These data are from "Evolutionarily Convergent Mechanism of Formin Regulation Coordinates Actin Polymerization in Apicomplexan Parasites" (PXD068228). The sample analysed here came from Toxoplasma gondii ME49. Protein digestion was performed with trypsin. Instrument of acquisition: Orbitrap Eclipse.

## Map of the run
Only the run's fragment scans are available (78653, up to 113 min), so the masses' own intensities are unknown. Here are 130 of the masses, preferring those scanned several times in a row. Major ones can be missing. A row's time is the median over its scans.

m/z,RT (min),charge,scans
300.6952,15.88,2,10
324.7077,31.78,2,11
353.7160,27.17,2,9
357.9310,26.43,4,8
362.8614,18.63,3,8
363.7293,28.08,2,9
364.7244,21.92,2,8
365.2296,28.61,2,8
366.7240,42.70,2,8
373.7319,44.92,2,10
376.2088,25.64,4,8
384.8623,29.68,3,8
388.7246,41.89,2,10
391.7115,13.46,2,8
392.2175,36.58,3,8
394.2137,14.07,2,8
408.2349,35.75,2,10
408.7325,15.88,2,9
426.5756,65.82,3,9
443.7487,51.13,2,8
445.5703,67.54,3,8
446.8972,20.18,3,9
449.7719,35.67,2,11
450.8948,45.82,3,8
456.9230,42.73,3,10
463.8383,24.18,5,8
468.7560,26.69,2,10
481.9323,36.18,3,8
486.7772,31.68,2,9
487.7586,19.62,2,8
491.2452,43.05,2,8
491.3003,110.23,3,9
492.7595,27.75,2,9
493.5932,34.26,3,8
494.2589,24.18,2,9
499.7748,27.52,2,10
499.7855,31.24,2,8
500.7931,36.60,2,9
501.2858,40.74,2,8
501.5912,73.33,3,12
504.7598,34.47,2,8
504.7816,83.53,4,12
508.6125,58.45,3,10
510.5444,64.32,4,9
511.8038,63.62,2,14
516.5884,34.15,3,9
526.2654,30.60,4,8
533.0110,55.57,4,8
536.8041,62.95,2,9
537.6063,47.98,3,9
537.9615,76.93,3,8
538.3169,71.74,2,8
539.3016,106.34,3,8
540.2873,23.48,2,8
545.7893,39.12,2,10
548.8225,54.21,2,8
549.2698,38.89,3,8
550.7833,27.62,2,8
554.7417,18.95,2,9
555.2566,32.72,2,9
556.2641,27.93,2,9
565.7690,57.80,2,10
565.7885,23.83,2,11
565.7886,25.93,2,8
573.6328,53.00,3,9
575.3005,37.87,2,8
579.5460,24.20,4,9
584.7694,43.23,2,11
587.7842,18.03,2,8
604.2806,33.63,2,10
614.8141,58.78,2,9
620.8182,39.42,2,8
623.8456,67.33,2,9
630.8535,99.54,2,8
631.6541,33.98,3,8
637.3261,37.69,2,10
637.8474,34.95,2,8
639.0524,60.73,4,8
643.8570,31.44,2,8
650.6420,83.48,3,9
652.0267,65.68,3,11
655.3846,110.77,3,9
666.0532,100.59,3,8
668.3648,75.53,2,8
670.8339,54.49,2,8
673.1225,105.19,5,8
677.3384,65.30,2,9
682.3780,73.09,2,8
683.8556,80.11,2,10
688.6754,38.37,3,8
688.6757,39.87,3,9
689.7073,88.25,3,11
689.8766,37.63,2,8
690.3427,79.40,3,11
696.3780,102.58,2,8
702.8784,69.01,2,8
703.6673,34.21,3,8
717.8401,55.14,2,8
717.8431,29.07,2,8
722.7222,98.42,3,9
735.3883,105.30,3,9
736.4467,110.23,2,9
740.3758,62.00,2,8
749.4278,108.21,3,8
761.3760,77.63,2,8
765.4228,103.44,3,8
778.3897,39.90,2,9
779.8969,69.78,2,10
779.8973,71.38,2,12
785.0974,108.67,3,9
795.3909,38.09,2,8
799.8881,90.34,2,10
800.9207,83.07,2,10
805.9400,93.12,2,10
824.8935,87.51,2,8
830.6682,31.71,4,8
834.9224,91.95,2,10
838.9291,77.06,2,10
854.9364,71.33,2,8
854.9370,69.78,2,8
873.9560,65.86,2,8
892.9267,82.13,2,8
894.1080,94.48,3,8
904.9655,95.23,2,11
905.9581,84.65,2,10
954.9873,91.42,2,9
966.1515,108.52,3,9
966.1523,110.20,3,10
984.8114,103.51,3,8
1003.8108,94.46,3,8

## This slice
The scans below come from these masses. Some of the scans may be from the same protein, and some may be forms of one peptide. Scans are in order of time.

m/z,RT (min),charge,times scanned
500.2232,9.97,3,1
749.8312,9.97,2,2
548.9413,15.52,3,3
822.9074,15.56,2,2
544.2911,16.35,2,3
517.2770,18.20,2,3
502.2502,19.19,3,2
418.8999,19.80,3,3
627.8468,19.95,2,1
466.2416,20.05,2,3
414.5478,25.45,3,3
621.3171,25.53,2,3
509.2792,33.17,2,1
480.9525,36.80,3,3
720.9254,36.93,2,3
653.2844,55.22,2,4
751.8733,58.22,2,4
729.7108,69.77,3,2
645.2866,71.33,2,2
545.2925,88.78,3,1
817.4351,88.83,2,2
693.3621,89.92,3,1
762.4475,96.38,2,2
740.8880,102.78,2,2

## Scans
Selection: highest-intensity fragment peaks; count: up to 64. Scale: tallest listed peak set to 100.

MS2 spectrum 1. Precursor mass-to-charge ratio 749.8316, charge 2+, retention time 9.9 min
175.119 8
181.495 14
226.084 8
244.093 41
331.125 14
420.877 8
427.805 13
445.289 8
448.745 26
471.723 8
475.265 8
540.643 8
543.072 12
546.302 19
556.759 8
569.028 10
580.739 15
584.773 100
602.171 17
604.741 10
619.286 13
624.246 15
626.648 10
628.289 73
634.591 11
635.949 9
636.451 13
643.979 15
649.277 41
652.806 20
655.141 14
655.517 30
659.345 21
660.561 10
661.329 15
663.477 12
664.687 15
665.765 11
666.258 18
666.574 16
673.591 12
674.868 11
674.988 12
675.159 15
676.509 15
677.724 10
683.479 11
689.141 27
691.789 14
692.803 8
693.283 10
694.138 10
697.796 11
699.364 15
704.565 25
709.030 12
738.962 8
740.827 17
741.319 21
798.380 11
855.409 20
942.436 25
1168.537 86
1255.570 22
Leading candidate: NESPESGHDATAQR
P(correct): 0.99
Close rivals: none
Assignments: y1 175.119 | b2-H2O 226.084 | b2 244.093 | b3 331.125 | y9²⁺ 471.723 | y4 475.265 | y5 546.302 | y11²⁺ 584.773 | y12-H2O²⁺ 619.286 | y12²⁺ 628.289 | y6 661.329 | y13²⁺ 692.803 | precursor-H2O²⁺ 740.827 | precursor-NH3²⁺ 741.319 | y7 798.380 | y8 855.409 | y9 942.436 | y11 1168.537 | y12 1255.570

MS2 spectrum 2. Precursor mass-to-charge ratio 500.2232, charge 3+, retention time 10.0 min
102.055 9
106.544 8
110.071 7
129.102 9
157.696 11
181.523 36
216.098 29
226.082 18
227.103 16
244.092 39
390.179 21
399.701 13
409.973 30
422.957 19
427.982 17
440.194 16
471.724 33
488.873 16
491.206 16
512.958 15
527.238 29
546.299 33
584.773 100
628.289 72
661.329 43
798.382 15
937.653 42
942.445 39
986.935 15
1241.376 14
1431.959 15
The same neutral mass as scan 1, at another charge and at about the same time. Recurring here: that scan's b2, y5, y6, y7, y9, y9²⁺, y11²⁺ and y12²⁺.
Leading candidate: NESPESGHDATAQR
P(correct): 0.90
Close rivals: none
Assignments: immonium E 102.055 | immonium H 110.071 | a2 216.098 | b2-H2O 226.082 | int PE 227.103 | b2 244.092 | y7²⁺ 399.701 | y9²⁺ 471.724 | y10-H2O²⁺ 527.238 | y5 546.299 | y11²⁺ 584.773 | y12²⁺ 628.289 | y6 661.329 | y7 798.382 | y9 942.445

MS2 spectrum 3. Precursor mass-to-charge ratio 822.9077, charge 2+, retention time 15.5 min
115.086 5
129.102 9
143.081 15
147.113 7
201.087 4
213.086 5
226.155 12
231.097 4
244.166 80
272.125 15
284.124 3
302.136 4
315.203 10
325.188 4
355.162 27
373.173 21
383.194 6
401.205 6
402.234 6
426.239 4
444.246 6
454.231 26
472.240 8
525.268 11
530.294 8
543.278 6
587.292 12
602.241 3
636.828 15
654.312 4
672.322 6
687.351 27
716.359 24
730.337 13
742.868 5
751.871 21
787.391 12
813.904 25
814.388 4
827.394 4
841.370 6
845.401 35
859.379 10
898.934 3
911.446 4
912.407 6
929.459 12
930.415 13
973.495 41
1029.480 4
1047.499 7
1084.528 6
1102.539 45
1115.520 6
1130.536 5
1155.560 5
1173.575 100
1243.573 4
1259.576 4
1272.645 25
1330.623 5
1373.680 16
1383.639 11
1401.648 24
Leading candidate: AAETVAEKEGEQSAPK
P(correct): 0.99
Close rivals: none
Assignments: a2 115.086 | y1-H2O 129.102 | b2 143.081 | y1 147.113 | int AE 201.087 | int ET-H2O 213.086 | y2-H2O 226.155 | int ET 231.097 | y2 244.166 | b3 272.125 | int AET-H2O 284.124 | int AET 302.136 | y3 315.203 | b4-H2O 355.162 | b4 373.173 | int AETV 401.205 | y4 402.234 | a5 444.246 | b5-H2O 454.231 | b5 472.240 | b6-H2O 525.268 | y5 530.294 | b6 543.278 | y11²⁺ 587.292 | y12²⁺ 636.828 | b7-H2O 654.312 | b7 672.322 | y13²⁺ 687.351 | y7 716.359 | y14-H2O²⁺ 742.868 | y14²⁺ 751.871 | y15²⁺ 787.391 | precursor-H2O²⁺ 813.904 | precursor-NH3²⁺ 814.388 | y8-H2O 827.394 | y8 845.401 | b9-H2O 911.446 | b9 929.459 | y9 973.495 | y10-H2O 1084.528 | y10 1102.539 | b11 1115.520 | y11-H2O 1155.560 | y11 1173.575 | b12 1243.573 | y12 1272.645 | b13 1330.623 | y13 1373.680 | b14-H2O 1383.639 | b14 1401.648

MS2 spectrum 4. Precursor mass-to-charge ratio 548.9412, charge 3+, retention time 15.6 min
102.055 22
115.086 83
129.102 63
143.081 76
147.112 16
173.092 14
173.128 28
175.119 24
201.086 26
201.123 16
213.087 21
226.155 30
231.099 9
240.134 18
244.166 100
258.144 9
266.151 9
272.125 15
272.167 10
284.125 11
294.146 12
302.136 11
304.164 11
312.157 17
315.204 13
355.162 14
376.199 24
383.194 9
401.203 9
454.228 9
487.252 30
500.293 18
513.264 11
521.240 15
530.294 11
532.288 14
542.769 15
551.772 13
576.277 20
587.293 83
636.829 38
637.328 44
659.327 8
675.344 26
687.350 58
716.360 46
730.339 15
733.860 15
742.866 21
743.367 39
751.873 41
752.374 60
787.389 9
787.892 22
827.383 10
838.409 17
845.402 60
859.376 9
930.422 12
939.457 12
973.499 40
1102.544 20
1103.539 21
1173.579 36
Same neutral mass as scan 3, in a different charge state and at about the same time. Recurring here: that scan's y9, y10, y11, y11²⁺, y12²⁺, y13²⁺, y14²⁺ and y15²⁺.
Leading candidate: AAETVAEKEGEQSAPK
P(correct): 0.99
Close rivals: none
Assignments: immonium E 102.055 | a2 115.086 | y1-H2O 129.102 | b2 143.081 | y1 147.112 | int AE-CO 173.092 | int TV-CO 173.128 | int AE 201.086 | int TV 201.123 | int ET-H2O 213.087 | y2-H2O 226.155 | int ET 231.099 | int EK-H2O 240.134 | y2 244.166 | int EK 258.144 | b3 272.125 | int AET-H2O 284.125 | int AET 302.136 | y3 315.204 | b4-H2O 355.162 | int AETV 401.203 | b5-H2O 454.228 | y9²⁺ 487.252 | y5-NH3 513.264 | y5 530.294 | y10-H2O²⁺ 542.769 | y10²⁺ 551.772 | y11²⁺ 587.293 | y12²⁺ 636.829 | y12²⁺ M+1 637.328 | y13²⁺ 687.350 | y7 716.360 | y14-H2O²⁺ 742.866 | y14²⁺ 751.873 | y14²⁺ M+1 752.374 | y15²⁺ 787.389 | y8-H2O 827.383 | y8 845.402 | y9 973.499 | y10 1102.544 | y10 M+1 1103.539 | y11 1173.579

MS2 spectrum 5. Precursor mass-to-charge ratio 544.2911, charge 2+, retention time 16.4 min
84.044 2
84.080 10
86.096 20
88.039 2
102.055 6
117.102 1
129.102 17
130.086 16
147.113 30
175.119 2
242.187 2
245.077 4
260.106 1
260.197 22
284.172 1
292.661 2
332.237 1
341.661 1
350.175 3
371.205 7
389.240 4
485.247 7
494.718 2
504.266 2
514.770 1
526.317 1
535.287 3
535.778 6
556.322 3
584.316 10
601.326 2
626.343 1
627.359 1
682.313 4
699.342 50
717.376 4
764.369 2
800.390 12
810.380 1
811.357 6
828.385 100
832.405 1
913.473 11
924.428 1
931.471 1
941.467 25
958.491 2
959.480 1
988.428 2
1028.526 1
Leading candidate: RVDNVDEIK
P(correct): 0.99
Close rivals: none
Assignments: immonium E-H2O 84.044 | immonium K-NH3 84.080 | immonium L/I 86.096 | immonium D 88.039 | immonium E 102.055 | y1-H2O 129.102 | y1-NH3 130.086 | y1 147.113 | y2-H2O 242.187 | int DE 245.077 | y2 260.197 | b5²⁺ 292.661 | b6-NH3²⁺ 341.661 | b6²⁺ 350.175 | b3 371.205 | y3 389.240 | b4 485.247 | y4 504.266 | precursor-H2O²⁺ 535.287 | precursor-NH3²⁺ 535.778 | a5 556.322 | b5 584.316 | b6-NH3 682.313 | b6 699.342 | y6 717.376 | a7 800.390 | b7-H2O 810.380 | b7-NH3 811.357 | b7 828.385 | y7 832.405 | a8 913.473 | y8 931.471 | b8 941.467

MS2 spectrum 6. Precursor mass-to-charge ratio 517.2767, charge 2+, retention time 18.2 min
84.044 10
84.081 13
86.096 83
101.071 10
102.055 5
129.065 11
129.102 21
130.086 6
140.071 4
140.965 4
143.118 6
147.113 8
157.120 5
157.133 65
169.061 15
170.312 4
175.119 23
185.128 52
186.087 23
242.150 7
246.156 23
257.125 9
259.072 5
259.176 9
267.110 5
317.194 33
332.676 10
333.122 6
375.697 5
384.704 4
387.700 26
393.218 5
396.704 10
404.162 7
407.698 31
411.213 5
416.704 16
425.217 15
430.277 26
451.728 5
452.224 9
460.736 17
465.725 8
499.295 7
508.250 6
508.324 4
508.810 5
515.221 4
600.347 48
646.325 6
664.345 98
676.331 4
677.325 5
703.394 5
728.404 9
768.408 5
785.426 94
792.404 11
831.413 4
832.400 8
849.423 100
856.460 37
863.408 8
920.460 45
Leading candidate: LAGQM[+15.9949]SLAAR
P(correct): 0.99
Close rivals: none
Assignments: immonium Q-NH3 84.044 | immonium L/I 86.096 | immonium Q 101.071 | int AG 129.065 | a2 157.133 | y1 175.119 | b2 185.128 | int GQ 186.087 | b3 242.150 | y2 246.156 | int AGQ 257.125 | y3 317.194 | y6²⁺ 332.676 | int GQM[+15.9949] 333.122 | y7-H2O²⁺ 387.700 | y8-CH4SO²⁺ 393.218 | y7²⁺ 396.704 | int AGQM[+15.9949] 404.162 | y8-NH3²⁺ 416.704 | y8²⁺ 425.217 | y4 430.277 | y9-H2O²⁺ 451.728 | y9-NH3²⁺ 452.224 | y9²⁺ 460.736 | y5-H2O 499.295 | y6-CH4SO 600.347 | y6 664.345 | y7-CH4SO 728.404 | y8-CH4SO 785.426 | y7 792.404 | y8-H2O 831.413 | y8-NH3 832.400 | y8 849.423 | y9-CH4SO 856.460 | y9 920.460

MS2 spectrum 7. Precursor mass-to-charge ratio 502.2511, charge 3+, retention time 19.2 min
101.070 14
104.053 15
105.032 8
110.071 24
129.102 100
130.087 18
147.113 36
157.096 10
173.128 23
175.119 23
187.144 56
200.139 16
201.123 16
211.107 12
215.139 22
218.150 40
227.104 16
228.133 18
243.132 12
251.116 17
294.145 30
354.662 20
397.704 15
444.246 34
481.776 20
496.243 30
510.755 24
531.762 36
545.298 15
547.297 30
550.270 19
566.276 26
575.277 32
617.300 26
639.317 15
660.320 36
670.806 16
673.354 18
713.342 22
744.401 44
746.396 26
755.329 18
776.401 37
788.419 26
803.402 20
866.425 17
Leading candidate: QNIETMKDTPEAK
P(correct): 0.99
Close rivals: none
Assignments: a1 101.070 | immonium M 104.053 | y1-H2O 129.102 | y1-NH3 130.087 | y1 147.113 | y2-H2O 200.139 | y2-NH3 201.123 | y2 218.150 | y4 444.246 | precursor-H2O³⁺ 496.243 | y9²⁺ 510.755 | y5 545.298 | y10-H2O²⁺ 566.276 | y10²⁺ 575.277 | y6 660.320 | b12-H2O²⁺ 670.806 | y7 788.419

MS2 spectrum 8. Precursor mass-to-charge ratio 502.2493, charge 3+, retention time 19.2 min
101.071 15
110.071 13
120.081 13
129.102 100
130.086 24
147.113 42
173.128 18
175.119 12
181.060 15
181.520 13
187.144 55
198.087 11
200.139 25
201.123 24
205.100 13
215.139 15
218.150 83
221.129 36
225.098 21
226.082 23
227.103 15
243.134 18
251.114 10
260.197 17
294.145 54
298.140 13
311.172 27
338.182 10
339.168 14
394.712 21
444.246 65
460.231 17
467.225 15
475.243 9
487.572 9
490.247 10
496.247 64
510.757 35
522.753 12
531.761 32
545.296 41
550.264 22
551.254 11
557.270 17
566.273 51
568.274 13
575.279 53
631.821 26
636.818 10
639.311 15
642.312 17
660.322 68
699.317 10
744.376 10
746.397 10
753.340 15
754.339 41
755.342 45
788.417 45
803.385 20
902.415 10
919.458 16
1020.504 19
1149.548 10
Same precursor as scan 7 and at about the same time. The peaks in common include scan 7's y1, y2, y4, y5, y6, y7, y9²⁺ and y10²⁺.
Leading candidate: QNIETMKDTPEAK
P(correct): 0.99
Close rivals: none
Assignments: a1 101.071 | y1-H2O 129.102 | y1-NH3 130.086 | y1 147.113 | y2-H2O 200.139 | y2-NH3 201.123 | int IE-CO 215.139 | y2 218.150 | b2-H2O 225.098 | b2-NH3 226.082 | int PE 227.103 | int IE 243.134 | int PEA 298.140 | b3-H2O 338.182 | b3-NH3 339.168 | y7²⁺ 394.712 | y4 444.246 | y8²⁺ 460.231 | b4-H2O 467.225 | precursor-H2O³⁺ 496.247 | y9²⁺ 510.757 | y5 545.296 | y10-H2O²⁺ 566.273 | b5-H2O 568.274 | y10²⁺ 575.279 | y11²⁺ 631.821 | y6-H2O 642.312 | y6 660.322 | b6-H2O 699.317 | y7 788.417 | y8 919.458 | y9 1020.504 | y10 1149.548

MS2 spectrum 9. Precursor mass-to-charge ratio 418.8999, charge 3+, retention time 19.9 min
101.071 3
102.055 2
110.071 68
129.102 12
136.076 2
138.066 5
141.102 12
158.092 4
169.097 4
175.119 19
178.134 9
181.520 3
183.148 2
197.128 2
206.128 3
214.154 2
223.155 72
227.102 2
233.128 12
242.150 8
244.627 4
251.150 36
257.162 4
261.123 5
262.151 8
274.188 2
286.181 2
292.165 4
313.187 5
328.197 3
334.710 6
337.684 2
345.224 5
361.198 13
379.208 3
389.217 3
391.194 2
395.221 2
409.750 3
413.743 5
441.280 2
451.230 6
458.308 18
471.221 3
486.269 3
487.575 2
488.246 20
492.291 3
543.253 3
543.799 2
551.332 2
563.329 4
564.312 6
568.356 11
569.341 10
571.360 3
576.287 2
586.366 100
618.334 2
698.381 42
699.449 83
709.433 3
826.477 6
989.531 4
Leading candidate: APPYKPIPESR
P(correct): 0.99
Close rivals: none
Assignments: immonium E 102.055 | immonium Y 136.076 | a2 141.102 | y1-NH3 158.092 | b2 169.097 | y1 175.119 | y4²⁺ 244.627 | y2 262.151 | y5-H2O²⁺ 292.165 | int PYK 389.217 | y3 391.194 | y10³⁺ 395.221 | y7²⁺ 413.743 | y4-NH3 471.221 | y8-H2O²⁺ 486.269 | y4 488.246 | y9²⁺ 543.799 | y6 698.381 | y7 826.477 | y8 989.531
Probable co-eluting peptide: HIQLAVR [z=2] - b2 251.150 | y2 274.188 | y3 345.224 | b3 379.208 | y4 458.308 | b4 492.291 | b5 563.329 | y5 586.366 | y6 699.449

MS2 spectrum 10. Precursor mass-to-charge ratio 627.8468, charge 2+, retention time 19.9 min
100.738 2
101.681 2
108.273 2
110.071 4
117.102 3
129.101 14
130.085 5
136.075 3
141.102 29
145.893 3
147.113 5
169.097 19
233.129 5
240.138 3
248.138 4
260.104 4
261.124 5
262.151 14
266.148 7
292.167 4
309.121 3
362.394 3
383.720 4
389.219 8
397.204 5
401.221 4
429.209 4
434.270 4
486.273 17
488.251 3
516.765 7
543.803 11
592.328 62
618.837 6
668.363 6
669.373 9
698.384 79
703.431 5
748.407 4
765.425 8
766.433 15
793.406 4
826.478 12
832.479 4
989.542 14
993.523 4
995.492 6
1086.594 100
The same neutral mass as scan 9, in a different charge state and at about the same time. Recurring here: that scan's b2, y2, y4, y6, y7, y8 and y9²⁺.
Leading candidate: APPYKPIPESR
P(correct): 0.99
Close rivals: none
Assignments: immonium Y 136.075 | a2 141.102 | b2 169.097 | int PY-CO 233.129 | b3-H2O 248.138 | int PY 261.124 | y2 262.151 | b3 266.148 | y5-H2O²⁺ 292.167 | int PYK 389.219 | a4 401.221 | b4 429.209 | y8-H2O²⁺ 486.273 | y4 488.251 | y9²⁺ 543.803 | y10²⁺ 592.328 | precursor-H2O²⁺ 618.837 | y6 698.384 | y7 826.478 | y8 989.542 | y9 1086.594

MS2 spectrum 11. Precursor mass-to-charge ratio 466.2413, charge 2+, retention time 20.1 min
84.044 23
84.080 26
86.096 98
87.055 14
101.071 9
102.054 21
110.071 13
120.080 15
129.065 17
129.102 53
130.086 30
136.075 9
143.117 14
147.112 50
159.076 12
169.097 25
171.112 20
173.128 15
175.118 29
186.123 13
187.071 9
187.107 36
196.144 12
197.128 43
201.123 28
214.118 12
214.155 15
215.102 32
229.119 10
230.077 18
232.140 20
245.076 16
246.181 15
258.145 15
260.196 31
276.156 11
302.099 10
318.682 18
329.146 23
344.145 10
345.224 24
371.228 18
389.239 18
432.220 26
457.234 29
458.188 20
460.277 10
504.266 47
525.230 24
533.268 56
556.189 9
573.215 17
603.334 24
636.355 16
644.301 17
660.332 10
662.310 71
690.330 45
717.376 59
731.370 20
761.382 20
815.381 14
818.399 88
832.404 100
Compared with scan 5, the neutral mass is about 156.10 Da lighter. Recurring here: scan 5's y1, y2, y3, y4, y6 and y7. Shifted by that mass: that scan's b3 to 215.102 (b2 here), b4 to 329.146 (b3 here).
Leading candidate: VDNVDEIK
P(correct): 0.99
Close rivals: none
Assignments: immonium E-H2O 84.044 | immonium K-NH3 84.080 | immonium L/I 86.096 | immonium N 87.055 | immonium E 102.054 | y1-H2O 129.102 | y1-NH3 130.086 | y1 147.112 | a2 187.107 | b2 215.102 | y2 260.196 | b3 329.146 | int VDE 344.145 | y3-H2O 371.228 | y3 389.239 | precursor-H2O²⁺ 457.234 | int NVDE 458.188 | y4 504.266 | b5-H2O 525.230 | y5 603.334 | y6 717.376 | y7-NH3 815.381 | y7 832.404

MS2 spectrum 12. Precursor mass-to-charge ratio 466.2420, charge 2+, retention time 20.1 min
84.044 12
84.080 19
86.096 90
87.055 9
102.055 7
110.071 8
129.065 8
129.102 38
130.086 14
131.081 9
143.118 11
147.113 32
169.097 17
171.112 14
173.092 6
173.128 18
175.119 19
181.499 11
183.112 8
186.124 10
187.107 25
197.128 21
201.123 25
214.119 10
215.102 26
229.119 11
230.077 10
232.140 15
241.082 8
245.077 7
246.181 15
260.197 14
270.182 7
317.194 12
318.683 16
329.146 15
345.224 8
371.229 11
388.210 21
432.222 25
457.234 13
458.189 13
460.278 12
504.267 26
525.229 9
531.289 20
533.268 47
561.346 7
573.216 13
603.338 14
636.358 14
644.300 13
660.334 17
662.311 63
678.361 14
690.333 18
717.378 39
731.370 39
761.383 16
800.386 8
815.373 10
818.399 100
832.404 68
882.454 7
Same precursor as scan 11 and at about the same time. The peaks in common include that scan's b2, b3, y1, y2, y4, y5, y6 and y7.
Leading candidate: VDNVDEIK
P(correct): 0.99
Close rivals: none
Assignments: immonium E-H2O 84.044 | immonium K-NH3 84.080 | immonium L/I 86.096 | immonium N 87.055 | immonium E 102.055 | y1-H2O 129.102 | y1-NH3 130.086 | y1 147.113 | a2 187.107 | b2 215.102 | y2 260.197 | b3 329.146 | y3-H2O 371.229 | precursor-H2O²⁺ 457.234 | int NVDE 458.189 | y4 504.267 | b5-H2O 525.229 | y5 603.338 | y6 717.378 | y7-NH3 815.373 | y7 832.404

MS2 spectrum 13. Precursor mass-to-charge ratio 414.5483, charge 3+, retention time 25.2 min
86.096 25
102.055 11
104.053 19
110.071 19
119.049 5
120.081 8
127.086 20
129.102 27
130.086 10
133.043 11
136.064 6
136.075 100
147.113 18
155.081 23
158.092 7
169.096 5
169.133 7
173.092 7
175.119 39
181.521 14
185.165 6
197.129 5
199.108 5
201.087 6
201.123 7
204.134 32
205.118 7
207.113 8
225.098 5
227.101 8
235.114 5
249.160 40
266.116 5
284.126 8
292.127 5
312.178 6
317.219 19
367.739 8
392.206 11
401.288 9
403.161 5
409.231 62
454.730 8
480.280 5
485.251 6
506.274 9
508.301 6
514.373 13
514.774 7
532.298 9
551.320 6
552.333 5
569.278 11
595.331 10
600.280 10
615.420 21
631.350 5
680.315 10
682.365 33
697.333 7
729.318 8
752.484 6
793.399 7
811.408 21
Leading candidate: YLGPESSVPHR
P(correct): 0.99
Close rivals: none
Assignments: immonium L/I 86.096 | immonium E 102.055 | immonium H 110.071 | int GP-CO 127.086 | immonium Y 136.075 | int GP 155.081 | y1-NH3 158.092 | int VP-CO 169.133 | y1 175.119 | int VP 197.129 | int PE-CO 199.108 | y3²⁺ 205.118 | int PE 227.101 | a2 249.160 | int GPE-H2O 266.116 | int GPE 284.126 | y2 312.178 | y3-NH3 392.206 | y3 409.231 | y8²⁺ 454.730 | y4 508.301 | y5 595.331 | y6 682.365 | y7-H2O 793.399 | y7 811.408

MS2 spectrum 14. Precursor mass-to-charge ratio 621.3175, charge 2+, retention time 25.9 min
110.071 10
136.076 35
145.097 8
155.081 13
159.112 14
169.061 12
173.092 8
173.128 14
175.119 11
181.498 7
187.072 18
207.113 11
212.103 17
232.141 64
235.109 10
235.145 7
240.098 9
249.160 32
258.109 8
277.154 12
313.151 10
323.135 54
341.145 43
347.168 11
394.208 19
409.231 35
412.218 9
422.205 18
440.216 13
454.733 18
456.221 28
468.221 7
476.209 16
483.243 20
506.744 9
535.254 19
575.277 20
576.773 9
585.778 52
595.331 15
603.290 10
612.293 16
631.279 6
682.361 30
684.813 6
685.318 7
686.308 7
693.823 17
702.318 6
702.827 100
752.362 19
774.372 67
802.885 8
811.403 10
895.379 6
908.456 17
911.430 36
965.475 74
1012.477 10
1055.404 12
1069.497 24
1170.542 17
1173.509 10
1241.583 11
Same neutral mass as scan 13, in a different charge state. The peaks in common include scan 13's y1, y3, y5, y6, y7 and y8²⁺.
Leading candidate: YLGPESSVPHR
P(correct): 0.99
Close rivals: none
Assignments: immonium H 110.071 | immonium Y 136.076 | y1 175.119 | a2 249.160 | b2 277.154 | y3 409.231 | y8²⁺ 454.733 | y9²⁺ 483.243 | y5 595.331 | y6 682.361 | y7 811.403 | y8 908.456 | y9 965.475

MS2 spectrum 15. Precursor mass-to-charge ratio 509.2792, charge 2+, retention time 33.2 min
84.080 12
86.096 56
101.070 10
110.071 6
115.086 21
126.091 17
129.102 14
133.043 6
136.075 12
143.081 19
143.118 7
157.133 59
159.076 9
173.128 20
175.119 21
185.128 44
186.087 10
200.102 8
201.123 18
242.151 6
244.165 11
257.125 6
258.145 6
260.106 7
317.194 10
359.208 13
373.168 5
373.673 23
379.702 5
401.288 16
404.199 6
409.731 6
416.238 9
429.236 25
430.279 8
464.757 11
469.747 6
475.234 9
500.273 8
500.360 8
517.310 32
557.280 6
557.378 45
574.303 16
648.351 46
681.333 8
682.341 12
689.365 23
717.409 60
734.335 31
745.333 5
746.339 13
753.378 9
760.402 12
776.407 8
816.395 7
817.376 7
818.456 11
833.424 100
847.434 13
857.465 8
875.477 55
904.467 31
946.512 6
Against scan 6, this peptide measures about 16.00 Da lighter. The peaks in common include that scan's b2, b3, y1, y3 and y4. Moved by the same mass: that scan's y6 to 648.351, y7 to 776.407, y8 to 833.424, y9 to 904.467.
Leading candidate: LAGQMSLAAR
P(correct): 0.99
Close rivals: none
Assignments: immonium L/I 86.096 | immonium Q 101.070 | a2 157.133 | y1 175.119 | b2 185.128 | b3 242.151 | int AGQ 257.125 | y3 317.194 | y7-H2O²⁺ 379.702 | y4 430.279 | precursor-H2O²⁺ 500.273 | y5 517.310 | y6 648.351 | y7 776.407 | y8-NH3 816.395 | y8 833.424 | y9 904.467
Probable co-eluting peptide: AIVC[+57.0215]VAC[+57.0215]PK [z=2] - y2 244.165 | y3 404.199 | y4 475.234 | y5 574.303 | y6 734.335

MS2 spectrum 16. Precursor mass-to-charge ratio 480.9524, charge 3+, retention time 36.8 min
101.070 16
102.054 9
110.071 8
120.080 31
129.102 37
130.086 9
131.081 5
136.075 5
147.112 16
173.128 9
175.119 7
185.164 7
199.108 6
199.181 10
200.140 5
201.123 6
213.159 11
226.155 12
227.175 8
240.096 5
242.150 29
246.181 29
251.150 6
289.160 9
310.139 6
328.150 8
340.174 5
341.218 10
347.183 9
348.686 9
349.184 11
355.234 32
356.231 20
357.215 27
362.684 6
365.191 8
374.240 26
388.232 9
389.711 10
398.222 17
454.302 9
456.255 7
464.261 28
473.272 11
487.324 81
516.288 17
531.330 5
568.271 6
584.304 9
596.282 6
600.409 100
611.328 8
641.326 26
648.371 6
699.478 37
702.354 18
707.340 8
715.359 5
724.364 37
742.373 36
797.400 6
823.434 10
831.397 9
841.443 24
Leading candidate: KPTEQGTVLLQVK
P(correct): 0.99
Close rivals: none
Assignments: immonium Q 101.070 | immonium E 102.054 | y1-H2O 129.102 | y1-NH3 130.086 | y1 147.112 | int TV-CO 173.128 | int VL-CO 185.164 | int PT 199.108 | int LL-CO 199.181 | int TV 201.123 | int VL 213.159 | b2 226.155 | int LL 227.175 | int LQ 242.150 | y2 246.181 | int PTE-H2O 310.139 | int PTE 328.150 | int LQV 341.218 | int LLQ 355.234 | y3-H2O 356.231 | y3-NH3 357.215 | b7-H2O²⁺ 362.684 | y3 374.240 | int VLLQ 454.302 | y4 487.324 | b5 584.304 | y5 600.409 | b6 641.326 | y6 699.478 | b7-H2O 724.364 | b7 742.373 | b8-H2O 823.434 | b8 841.443

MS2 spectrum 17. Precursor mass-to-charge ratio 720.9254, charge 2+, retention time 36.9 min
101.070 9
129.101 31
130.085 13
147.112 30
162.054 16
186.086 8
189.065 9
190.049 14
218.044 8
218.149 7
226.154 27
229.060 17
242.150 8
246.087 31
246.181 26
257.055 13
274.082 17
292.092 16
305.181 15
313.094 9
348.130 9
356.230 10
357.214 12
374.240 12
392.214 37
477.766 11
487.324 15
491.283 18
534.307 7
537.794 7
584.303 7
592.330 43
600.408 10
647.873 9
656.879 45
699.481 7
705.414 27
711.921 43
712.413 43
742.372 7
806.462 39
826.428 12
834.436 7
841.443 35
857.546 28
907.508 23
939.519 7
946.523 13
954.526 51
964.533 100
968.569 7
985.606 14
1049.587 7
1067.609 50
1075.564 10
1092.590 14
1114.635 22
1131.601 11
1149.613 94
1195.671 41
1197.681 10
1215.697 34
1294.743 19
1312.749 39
Same neutral mass as scan 16, at another charge and at about the same time. Shared peaks include scan 16's b7, b8, y1, y2, y3, y4, y5 and y6.
Leading candidate: KPTEQGTVLLQVK
P(correct): 0.99
Close rivals: none
Assignments: immonium Q 101.070 | y1-H2O 129.101 | y1-NH3 130.085 | y1 147.112 | int QG 186.086 | b2 226.154 | int LQ 242.150 | y2 246.181 | y3-H2O 356.230 | y3-NH3 357.214 | y3 374.240 | b9²⁺ 477.766 | y4 487.324 | b10²⁺ 534.307 | b5 584.303 | y5 600.408 | b12²⁺ 647.873 | y12²⁺ 656.879 | y6 699.481 | precursor-H2O²⁺ 711.921 | precursor-NH3²⁺ 712.413 | b7 742.372 | b8 841.443 | y8 857.546 | b9 954.526 | y9-NH3 968.569 | y9 985.606 | b10 1067.609 | b11 1195.671 | y11-H2O 1197.681 | y11 1215.697 | b12 1294.743 | y12 1312.749

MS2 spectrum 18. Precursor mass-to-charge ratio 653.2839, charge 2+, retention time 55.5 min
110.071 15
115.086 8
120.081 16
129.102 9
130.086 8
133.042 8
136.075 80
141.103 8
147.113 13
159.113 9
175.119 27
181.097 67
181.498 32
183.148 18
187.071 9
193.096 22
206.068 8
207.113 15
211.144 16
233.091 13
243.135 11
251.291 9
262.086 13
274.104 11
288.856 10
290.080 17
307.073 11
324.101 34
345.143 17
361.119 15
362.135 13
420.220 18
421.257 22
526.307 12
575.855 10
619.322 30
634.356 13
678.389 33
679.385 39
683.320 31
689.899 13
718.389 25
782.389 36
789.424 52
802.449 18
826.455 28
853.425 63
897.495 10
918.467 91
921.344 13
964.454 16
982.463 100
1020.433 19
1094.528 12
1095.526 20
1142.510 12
Leading candidate: YC[+57.0215]EAVM[+15.9949]DFVR
P(correct): 0.99
Close rivals: none
Assignments: immonium F 120.081 | immonium C(cam) 133.042 | immonium Y 136.075 | y1 175.119 | b2 324.101 | int C[+57.0215]EA 361.119 | y3 421.257 | y5-CH4SO 619.322 | y5 683.320 | y6-CH4SO 718.389 | y6 782.389 | y7-CH4SO 789.424 | y7 853.425 | y8-CH4SO 918.467 | y8-H2O 964.454 | y8 982.463 | y9 1142.510

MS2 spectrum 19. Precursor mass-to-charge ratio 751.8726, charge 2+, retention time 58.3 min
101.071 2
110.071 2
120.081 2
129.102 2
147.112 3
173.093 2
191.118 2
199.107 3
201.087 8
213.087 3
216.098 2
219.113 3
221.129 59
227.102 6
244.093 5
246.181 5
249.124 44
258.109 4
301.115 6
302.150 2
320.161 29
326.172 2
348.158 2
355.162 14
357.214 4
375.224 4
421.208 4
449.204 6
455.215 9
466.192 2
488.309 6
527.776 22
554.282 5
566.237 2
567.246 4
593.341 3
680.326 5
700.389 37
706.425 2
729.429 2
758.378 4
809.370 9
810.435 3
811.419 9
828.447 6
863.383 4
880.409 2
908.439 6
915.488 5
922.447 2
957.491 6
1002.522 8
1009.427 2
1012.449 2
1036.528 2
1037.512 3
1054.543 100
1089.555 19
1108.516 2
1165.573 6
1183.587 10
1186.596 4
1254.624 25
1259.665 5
Leading candidate: TFAEPEQPDIEVK
P(correct): 0.99
Close rivals: none
Assignments: immonium Q 101.071 | immonium F 120.081 | y1-H2O 129.102 | y1 147.112 | int AE-CO 173.093 | int FA-CO 191.118 | int EP-CO 199.107 | int AE 201.087 | int PD 213.087 | int FA 219.113 | a2 221.129 | int EP 227.102 | y2 246.181 | b2 249.124 | int EQ 258.109 | b3-H2O 302.150 | b3 320.161 | int PDI 326.172 | int FAE 348.158 | int PEQ 355.162 | y3-H2O 357.214 | y3 375.224 | a4 421.208 | b4 449.204 | int PDIE 455.215 | y4 488.309 | y9²⁺ 527.776 | int PDIEV 554.282 | int PEQPD 567.246 | int PEQPDI 680.326 | y6 700.389 | y7-H2O 810.435 | y7-NH3 811.419 | y7 828.447 | y8 957.491 | y9-H2O 1036.528 | y9-NH3 1037.512 | y9 1054.543 | y10-H2O 1165.573 | y10 1183.587 | y11 1254.624

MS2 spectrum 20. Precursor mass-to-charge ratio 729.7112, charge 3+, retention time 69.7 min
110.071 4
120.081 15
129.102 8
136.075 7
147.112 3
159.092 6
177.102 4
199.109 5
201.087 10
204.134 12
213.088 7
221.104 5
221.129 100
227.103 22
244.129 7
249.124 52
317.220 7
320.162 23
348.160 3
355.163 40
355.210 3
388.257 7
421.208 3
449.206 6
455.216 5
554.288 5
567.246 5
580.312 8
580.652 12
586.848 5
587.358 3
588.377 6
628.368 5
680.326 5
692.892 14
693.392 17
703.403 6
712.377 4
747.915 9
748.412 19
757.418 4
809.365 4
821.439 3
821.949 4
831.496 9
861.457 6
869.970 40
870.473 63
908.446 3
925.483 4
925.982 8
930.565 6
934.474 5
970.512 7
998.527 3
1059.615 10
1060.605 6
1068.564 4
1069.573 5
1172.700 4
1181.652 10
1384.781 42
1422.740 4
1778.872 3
Relative to scan 19, the neutral mass is about 684.38 Da heavier. Recurring here: that scan's b2, b3, b4 and y1. Shifted by that mass, divided by the ion's charge: that scan's y2 to 930.565 (y9 here), y3 to 1059.615 (y10 here), y4 to 1172.700 (y11 here), y6 to 1384.781 (y13 here), y9²⁺ to 869.970 (y16²⁺ here).
Leading candidate: TFAEPEQPDIEVKDTVAIGK
P(correct): 0.99
Close rivals: none
Assignments: immonium F 120.081 | y1-H2O 129.102 | y1 147.112 | int EP-CO 199.109 | int AE 201.087 | y2 204.134 | int PD 213.088 | a2 221.129 | int EP 227.103 | int KD 244.129 | b2 249.124 | y3 317.220 | b3 320.162 | int FAE 348.160 | int PEQ 355.163 | y4 388.257 | a4 421.208 | b4 449.206 | int PDIE 455.216 | int PDIEV 554.288 | int PEQPD 567.246 | y11²⁺ 586.848 | y6 588.377 | int PEQPDI 680.326 | y13²⁺ 692.892 | y13²⁺ M+1 693.392 | y7 703.403 | y14-H2O²⁺ 747.915 | y14-NH3²⁺ 748.412 | y15²⁺ 821.439 | y8 831.496 | y16-NH3²⁺ 861.457 | y16²⁺ 869.970 | y16²⁺ M+1 870.473 | y17-H2O²⁺ 925.483 | y17-NH3²⁺ 925.982 | y9 930.565 | y17²⁺ 934.474 | y10 1059.615 | y11 1172.700 | y13 1384.781

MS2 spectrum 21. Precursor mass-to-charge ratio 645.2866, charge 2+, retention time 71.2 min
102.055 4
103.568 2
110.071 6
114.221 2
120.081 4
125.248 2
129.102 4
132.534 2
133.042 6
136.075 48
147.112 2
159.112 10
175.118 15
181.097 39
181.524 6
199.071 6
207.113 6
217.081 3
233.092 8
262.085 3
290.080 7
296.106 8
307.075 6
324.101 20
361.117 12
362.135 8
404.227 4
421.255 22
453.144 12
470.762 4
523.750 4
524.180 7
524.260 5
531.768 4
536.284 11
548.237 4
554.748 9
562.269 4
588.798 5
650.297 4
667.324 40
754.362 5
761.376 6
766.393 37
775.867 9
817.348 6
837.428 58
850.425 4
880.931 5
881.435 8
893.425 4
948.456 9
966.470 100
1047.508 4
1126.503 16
Relative to scan 18, this peptide measures about 15.99 Da lighter. Recurring here: that scan's b2, y1 and y3. Moved by the same mass: that scan's y5 to 667.324, y6 to 766.393, y7 to 837.428, y8 to 966.470, y9 to 1126.503.
Leading candidate: YC[+57.0215]EAVMDFVR
P(correct): 0.99
Close rivals: none
Assignments: immonium E 102.055 | immonium F 120.081 | immonium C(cam) 133.042 | immonium Y 136.075 | y1 175.118 | int C[+57.0215]E-CO 262.085 | int C[+57.0215]E 290.080 | a2 296.106 | b2 324.101 | int C[+57.0215]EA 361.117 | y3-NH3 404.227 | y3 421.255 | b3 453.144 | b4 524.180 | y4 536.284 | y9-H2O²⁺ 554.748 | y5-NH3 650.297 | y5 667.324 | y6 766.393 | y7 837.428 | y8-H2O 948.456 | y8 966.470 | y9 1126.503

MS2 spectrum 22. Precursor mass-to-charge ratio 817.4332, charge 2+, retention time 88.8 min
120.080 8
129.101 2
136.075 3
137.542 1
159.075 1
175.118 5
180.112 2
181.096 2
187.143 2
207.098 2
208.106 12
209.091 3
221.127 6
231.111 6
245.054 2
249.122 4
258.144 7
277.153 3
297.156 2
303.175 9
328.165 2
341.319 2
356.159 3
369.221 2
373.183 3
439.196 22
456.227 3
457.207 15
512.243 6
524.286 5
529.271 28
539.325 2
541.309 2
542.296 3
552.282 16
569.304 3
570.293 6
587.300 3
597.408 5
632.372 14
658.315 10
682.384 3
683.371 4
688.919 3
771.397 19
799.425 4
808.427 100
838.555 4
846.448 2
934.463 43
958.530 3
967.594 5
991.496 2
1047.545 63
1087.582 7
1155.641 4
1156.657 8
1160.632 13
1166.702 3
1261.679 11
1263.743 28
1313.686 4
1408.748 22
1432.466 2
Leading candidate: QPFTILYLEPEQR
P(correct): 0.99
Close rivals: none
Assignments: immonium F 120.080 | immonium Y 136.075 | y1 175.118 | b2-H2O 208.106 | b2-NH3 209.091 | int FT-CO 221.127 | int FT-H2O 231.111 | int FT 249.122 | int LY 277.153 | y2 303.175 | b3-NH3 356.159 | b3 373.183 | b4-H2O 456.227 | b4-NH3 457.207 | y4-NH3 512.243 | y4 529.271 | b5-H2O 569.304 | b5-NH3 570.293 | y5 658.315 | b6-H2O 682.384 | b6-NH3 683.371 | y6 771.397 | precursor-H2O²⁺ 808.427 | b7-NH3 846.448 | y7 934.463 | b8-H2O 958.530 | y8 1047.545 | b9-H2O 1087.582 | y9 1160.632 | y10 1261.679 | b11-H2O 1313.686 | y11 1408.748
Probable co-eluting peptide: TGVLPAQEQLPLLVR [z=2] - b2 159.075 | b3 258.144 | y5 597.408 | y7 838.555 | y8 967.594 | y11 1263.743

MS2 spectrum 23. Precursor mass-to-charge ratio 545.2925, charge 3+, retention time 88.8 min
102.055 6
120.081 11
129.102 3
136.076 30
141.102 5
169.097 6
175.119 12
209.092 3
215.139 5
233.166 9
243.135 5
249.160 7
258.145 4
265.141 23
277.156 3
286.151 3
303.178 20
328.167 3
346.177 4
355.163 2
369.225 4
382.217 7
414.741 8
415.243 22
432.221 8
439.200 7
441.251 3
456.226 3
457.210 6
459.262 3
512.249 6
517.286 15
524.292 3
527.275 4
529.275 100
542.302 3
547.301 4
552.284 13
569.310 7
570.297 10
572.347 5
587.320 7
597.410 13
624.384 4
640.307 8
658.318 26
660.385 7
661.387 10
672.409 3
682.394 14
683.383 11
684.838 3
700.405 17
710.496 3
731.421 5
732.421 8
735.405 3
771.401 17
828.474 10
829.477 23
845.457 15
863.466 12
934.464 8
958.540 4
The same neutral mass as scan 22, in a different charge state and at about the same time. The peaks in common include scan 22's y1, y2, y4, y5, y6 and y7.
Leading candidate: QPFTILYLEPEQR
P(correct): 0.99
Close rivals: none
Assignments: immonium E 102.055 | immonium F 120.081 | immonium Y 136.076 | y1 175.119 | b2-NH3 209.092 | int TI 215.139 | int LE 243.135 | int LY-CO 249.160 | y4²⁺ 265.141 | int LY 277.156 | y2-NH3 286.151 | y2 303.178 | int PFT-H2O 328.167 | int PFT 346.177 | int PEQ 355.163 | y3 432.221 | b4-H2O 456.226 | b4-NH3 457.210 | int PFTI 459.262 | y4-NH3 512.249 | y4 529.275 | b5-H2O 569.310 | b5-NH3 570.297 | int PFTIL 572.347 | b5 587.320 | y5-H2O 640.307 | y5 658.318 | a6 672.409 | b6-H2O 682.394 | b6-NH3 683.383 | b6 700.405 | int PFTILY 735.405 | y6 771.401 | b7-H2O 845.457 | b7 863.466 | y7 934.464 | b8-H2O 958.540
Probable co-eluting peptide: LFPALSVWR [z=2] - y4 547.301 | y5 660.385 | y6 731.421 | y7 828.474

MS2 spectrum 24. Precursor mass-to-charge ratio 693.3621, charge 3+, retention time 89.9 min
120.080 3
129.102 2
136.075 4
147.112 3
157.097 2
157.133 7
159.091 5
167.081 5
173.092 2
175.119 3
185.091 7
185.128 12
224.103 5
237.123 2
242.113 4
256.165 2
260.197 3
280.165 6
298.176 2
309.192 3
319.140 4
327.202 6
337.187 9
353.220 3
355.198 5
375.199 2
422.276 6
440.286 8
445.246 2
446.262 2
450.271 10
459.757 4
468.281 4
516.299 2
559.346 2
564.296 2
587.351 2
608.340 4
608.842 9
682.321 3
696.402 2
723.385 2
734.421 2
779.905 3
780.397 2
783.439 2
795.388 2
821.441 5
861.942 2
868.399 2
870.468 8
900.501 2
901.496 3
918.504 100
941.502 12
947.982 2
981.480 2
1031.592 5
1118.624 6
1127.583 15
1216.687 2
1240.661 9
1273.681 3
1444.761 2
Leading candidate: LAATYNGFLWASSHLGEIK
P(correct): 0.99
Close rivals: none
Assignments: immonium F 120.080 | y1-H2O 129.102 | immonium Y 136.075 | y1 147.112 | a2 157.133 | immonium W 159.091 | b2 185.128 | b3 256.165 | y2 260.197 | int NGF 319.140 | y4 446.262 | y5 559.346 | y10²⁺ 564.296 | y6 696.402 | y14²⁺ 779.905 | y7 783.439 | y8 870.468 | y9 941.502 | y10 1127.583 | y11 1240.661 | y13 1444.761

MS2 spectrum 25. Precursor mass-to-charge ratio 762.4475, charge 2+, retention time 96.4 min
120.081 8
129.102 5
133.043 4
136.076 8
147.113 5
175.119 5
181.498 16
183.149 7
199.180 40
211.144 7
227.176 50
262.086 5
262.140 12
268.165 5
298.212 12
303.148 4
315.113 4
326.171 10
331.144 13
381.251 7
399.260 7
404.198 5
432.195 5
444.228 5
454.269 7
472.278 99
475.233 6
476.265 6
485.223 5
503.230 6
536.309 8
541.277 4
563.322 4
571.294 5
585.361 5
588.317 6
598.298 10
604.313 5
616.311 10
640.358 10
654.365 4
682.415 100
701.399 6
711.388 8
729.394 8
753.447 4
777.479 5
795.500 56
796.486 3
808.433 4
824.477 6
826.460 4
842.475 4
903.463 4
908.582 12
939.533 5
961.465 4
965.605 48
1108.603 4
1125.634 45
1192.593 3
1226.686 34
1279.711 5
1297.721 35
Leading candidate: LLATC[+57.0215]GILPLPLDK
P(correct): 0.99
Close rivals: none
Assignments: y1-H2O 129.102 | immonium C(cam) 133.043 | y1 147.113 | int LP-CO 183.149 | a2 199.180 | int LP 211.144 | b2 227.176 | int TC[+57.0215] 262.086 | y2 262.140 | b3 298.212 | int PLD 326.171 | int C[+57.0215]GI 331.144 | b4-H2O 381.251 | b4 399.260 | int TC[+57.0215]GI 432.195 | int C[+57.0215]GIL 444.228 | y4-H2O 454.269 | y4 472.278 | int PLPLD 536.309 | b5-H2O 541.277 | y10²⁺ 563.322 | y5 585.361 | a6 588.317 | b6-H2O 598.298 | b6 616.311 | y12-H2O²⁺ 640.358 | y6 682.415 | a7 701.399 | b7-H2O 711.388 | b7 729.394 | precursor-H2O²⁺ 753.447 | y7-H2O 777.479 | y7 795.500 | b8-H2O 824.477 | b8 842.475 | y8 908.582 | b9 939.533 | y9 965.605 | y10-NH3 1108.603 | y10 1125.634 | y11 1226.686 | y12-H2O 1279.711 | y12 1297.721

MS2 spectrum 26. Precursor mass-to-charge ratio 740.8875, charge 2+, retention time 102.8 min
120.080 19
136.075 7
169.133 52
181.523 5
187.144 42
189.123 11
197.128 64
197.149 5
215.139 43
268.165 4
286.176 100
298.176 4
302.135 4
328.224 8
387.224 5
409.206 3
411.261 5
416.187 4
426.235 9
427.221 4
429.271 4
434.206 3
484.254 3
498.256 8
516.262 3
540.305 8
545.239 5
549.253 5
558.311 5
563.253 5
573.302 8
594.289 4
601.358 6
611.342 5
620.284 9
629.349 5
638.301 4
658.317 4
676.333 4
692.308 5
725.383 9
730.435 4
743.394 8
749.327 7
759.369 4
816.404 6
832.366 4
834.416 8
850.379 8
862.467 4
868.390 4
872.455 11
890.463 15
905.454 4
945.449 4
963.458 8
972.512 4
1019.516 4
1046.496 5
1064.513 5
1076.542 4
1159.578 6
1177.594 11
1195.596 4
Leading candidate: TIITEAGGFFGTPVA
P(correct): 0.99
Close rivals: none
Assignments: immonium F 120.080 | a2 187.144 | y2 189.123 | b2-H2O 197.128 | b2 215.139 | y3-H2O 268.165 | y3 286.176 | int TPV 298.176 | int TEA 302.135 | b3 328.224 | y4 387.224 | b4-H2O 411.261 | y5-H2O 426.235 | b4 429.271 | b5-H2O 540.305 | b5 558.311 | y6-H2O 573.302 | a6 601.358 | b6-H2O 611.342 | b6 629.349 | b8-H2O 725.383 | b8 743.394 | y9-H2O 834.416 | a9 862.467 | b9-H2O 872.455 | b9 890.463 | y10-H2O 905.454 | b10-H2O 1019.516 | b11-H2O 1076.542 | b12-H2O 1177.594 | b12 1195.596

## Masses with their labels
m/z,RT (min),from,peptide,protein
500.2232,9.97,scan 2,NESPESGHDATAQR,Immune mapped protein 2 N-terminal domain-containing protein (S8F5Z1)
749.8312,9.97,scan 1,NESPESGHDATAQR,Immune mapped protein 2 N-terminal domain-containing protein (S8F5Z1)
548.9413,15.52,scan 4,AAETVAEKEGEQSAPK,Immune mapped protein 2 N-terminal domain-containing protein (S8F5Z1)
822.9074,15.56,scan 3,AAETVAEKEGEQSAPK,Immune mapped protein 2 N-terminal domain-containing protein (S8F5Z1)
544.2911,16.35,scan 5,RVDNVDEIK,Immune mapped protein 2 N-terminal domain-containing protein (S8F5Z1)
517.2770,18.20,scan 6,LAGQM[+15.9949]SLAAR,Immune mapped protein 2 N-terminal domain-containing protein (S8F5Z1)
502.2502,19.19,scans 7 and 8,QNIETMKDTPEAK,Immune mapped protein 2 N-terminal domain-containing protein (S8F5Z1)
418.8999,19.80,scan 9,APPYKPIPESR,Immune mapped protein 2 N-terminal domain-containing protein (S8F5Z1)
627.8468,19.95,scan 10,APPYKPIPESR,Immune mapped protein 2 N-terminal domain-containing protein (S8F5Z1)
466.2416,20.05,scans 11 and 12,VDNVDEIK,Immune mapped protein 2 N-terminal domain-containing protein (S8F5Z1)
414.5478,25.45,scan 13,YLGPESSVPHR,Immune mapped protein 2 N-terminal domain-containing protein (S8F5Z1)
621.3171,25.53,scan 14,YLGPESSVPHR,Immune mapped protein 2 N-terminal domain-containing protein (S8F5Z1)
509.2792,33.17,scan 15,LAGQMSLAAR,Immune mapped protein 2 N-terminal domain-containing protein (S8F5Z1)
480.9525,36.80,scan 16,KPTEQGTVLLQVK,Immune mapped protein 2 N-terminal domain-containing protein (S8F5Z1)
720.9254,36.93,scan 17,KPTEQGTVLLQVK,Immune mapped protein 2 N-terminal domain-containing protein (S8F5Z1)
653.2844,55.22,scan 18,YC[+57.0215]EAVM[+15.9949]DFVR,Immune mapped protein 2 N-terminal domain-containing protein (S8F5Z1)
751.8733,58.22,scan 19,TFAEPEQPDIEVK,Immune mapped protein 2 N-terminal domain-containing protein (S8F5Z1)
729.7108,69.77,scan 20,TFAEPEQPDIEVKDTVAIGK,Immune mapped protein 2 N-terminal domain-containing protein (S8F5Z1)
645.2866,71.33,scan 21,YC[+57.0215]EAVMDFVR,Immune mapped protein 2 N-terminal domain-containing protein (S8F5Z1)
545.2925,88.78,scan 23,QPFTILYLEPEQR,Immune mapped protein 2 N-terminal domain-containing protein (S8F5Z1)
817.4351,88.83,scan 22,QPFTILYLEPEQR,Immune mapped protein 2 N-terminal domain-containing protein (S8F5Z1)
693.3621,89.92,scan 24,LAATYNGFLWASSHLGEIK,Immune mapped protein 2 N-terminal domain-containing protein (S8F5Z1)
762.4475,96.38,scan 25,LLATC[+57.0215]GILPLPLDK,Immune mapped protein 2 N-terminal domain-containing protein (S8F5Z1)
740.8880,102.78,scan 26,TIITEAGGFFGTPVA,Immune mapped protein 2 N-terminal domain-containing protein (S8F5Z1)

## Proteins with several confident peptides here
- Scans 1, 2, 3, 4, 5, 6, 7, 8, 9, 10, 11, 12, 13, 14, 15, 16, 17, 18, 19, 20, 21, 22, 23, 24, 25 and 26: 16 peptides of Immune mapped protein 2 N-terminal domain-containing protein (TGME49_232280, S8F5Z1). These scans cover residues 17-26, 62-85, 97-109, 112-173, 183-212, 218-242 and 252-275 of its 275 residues.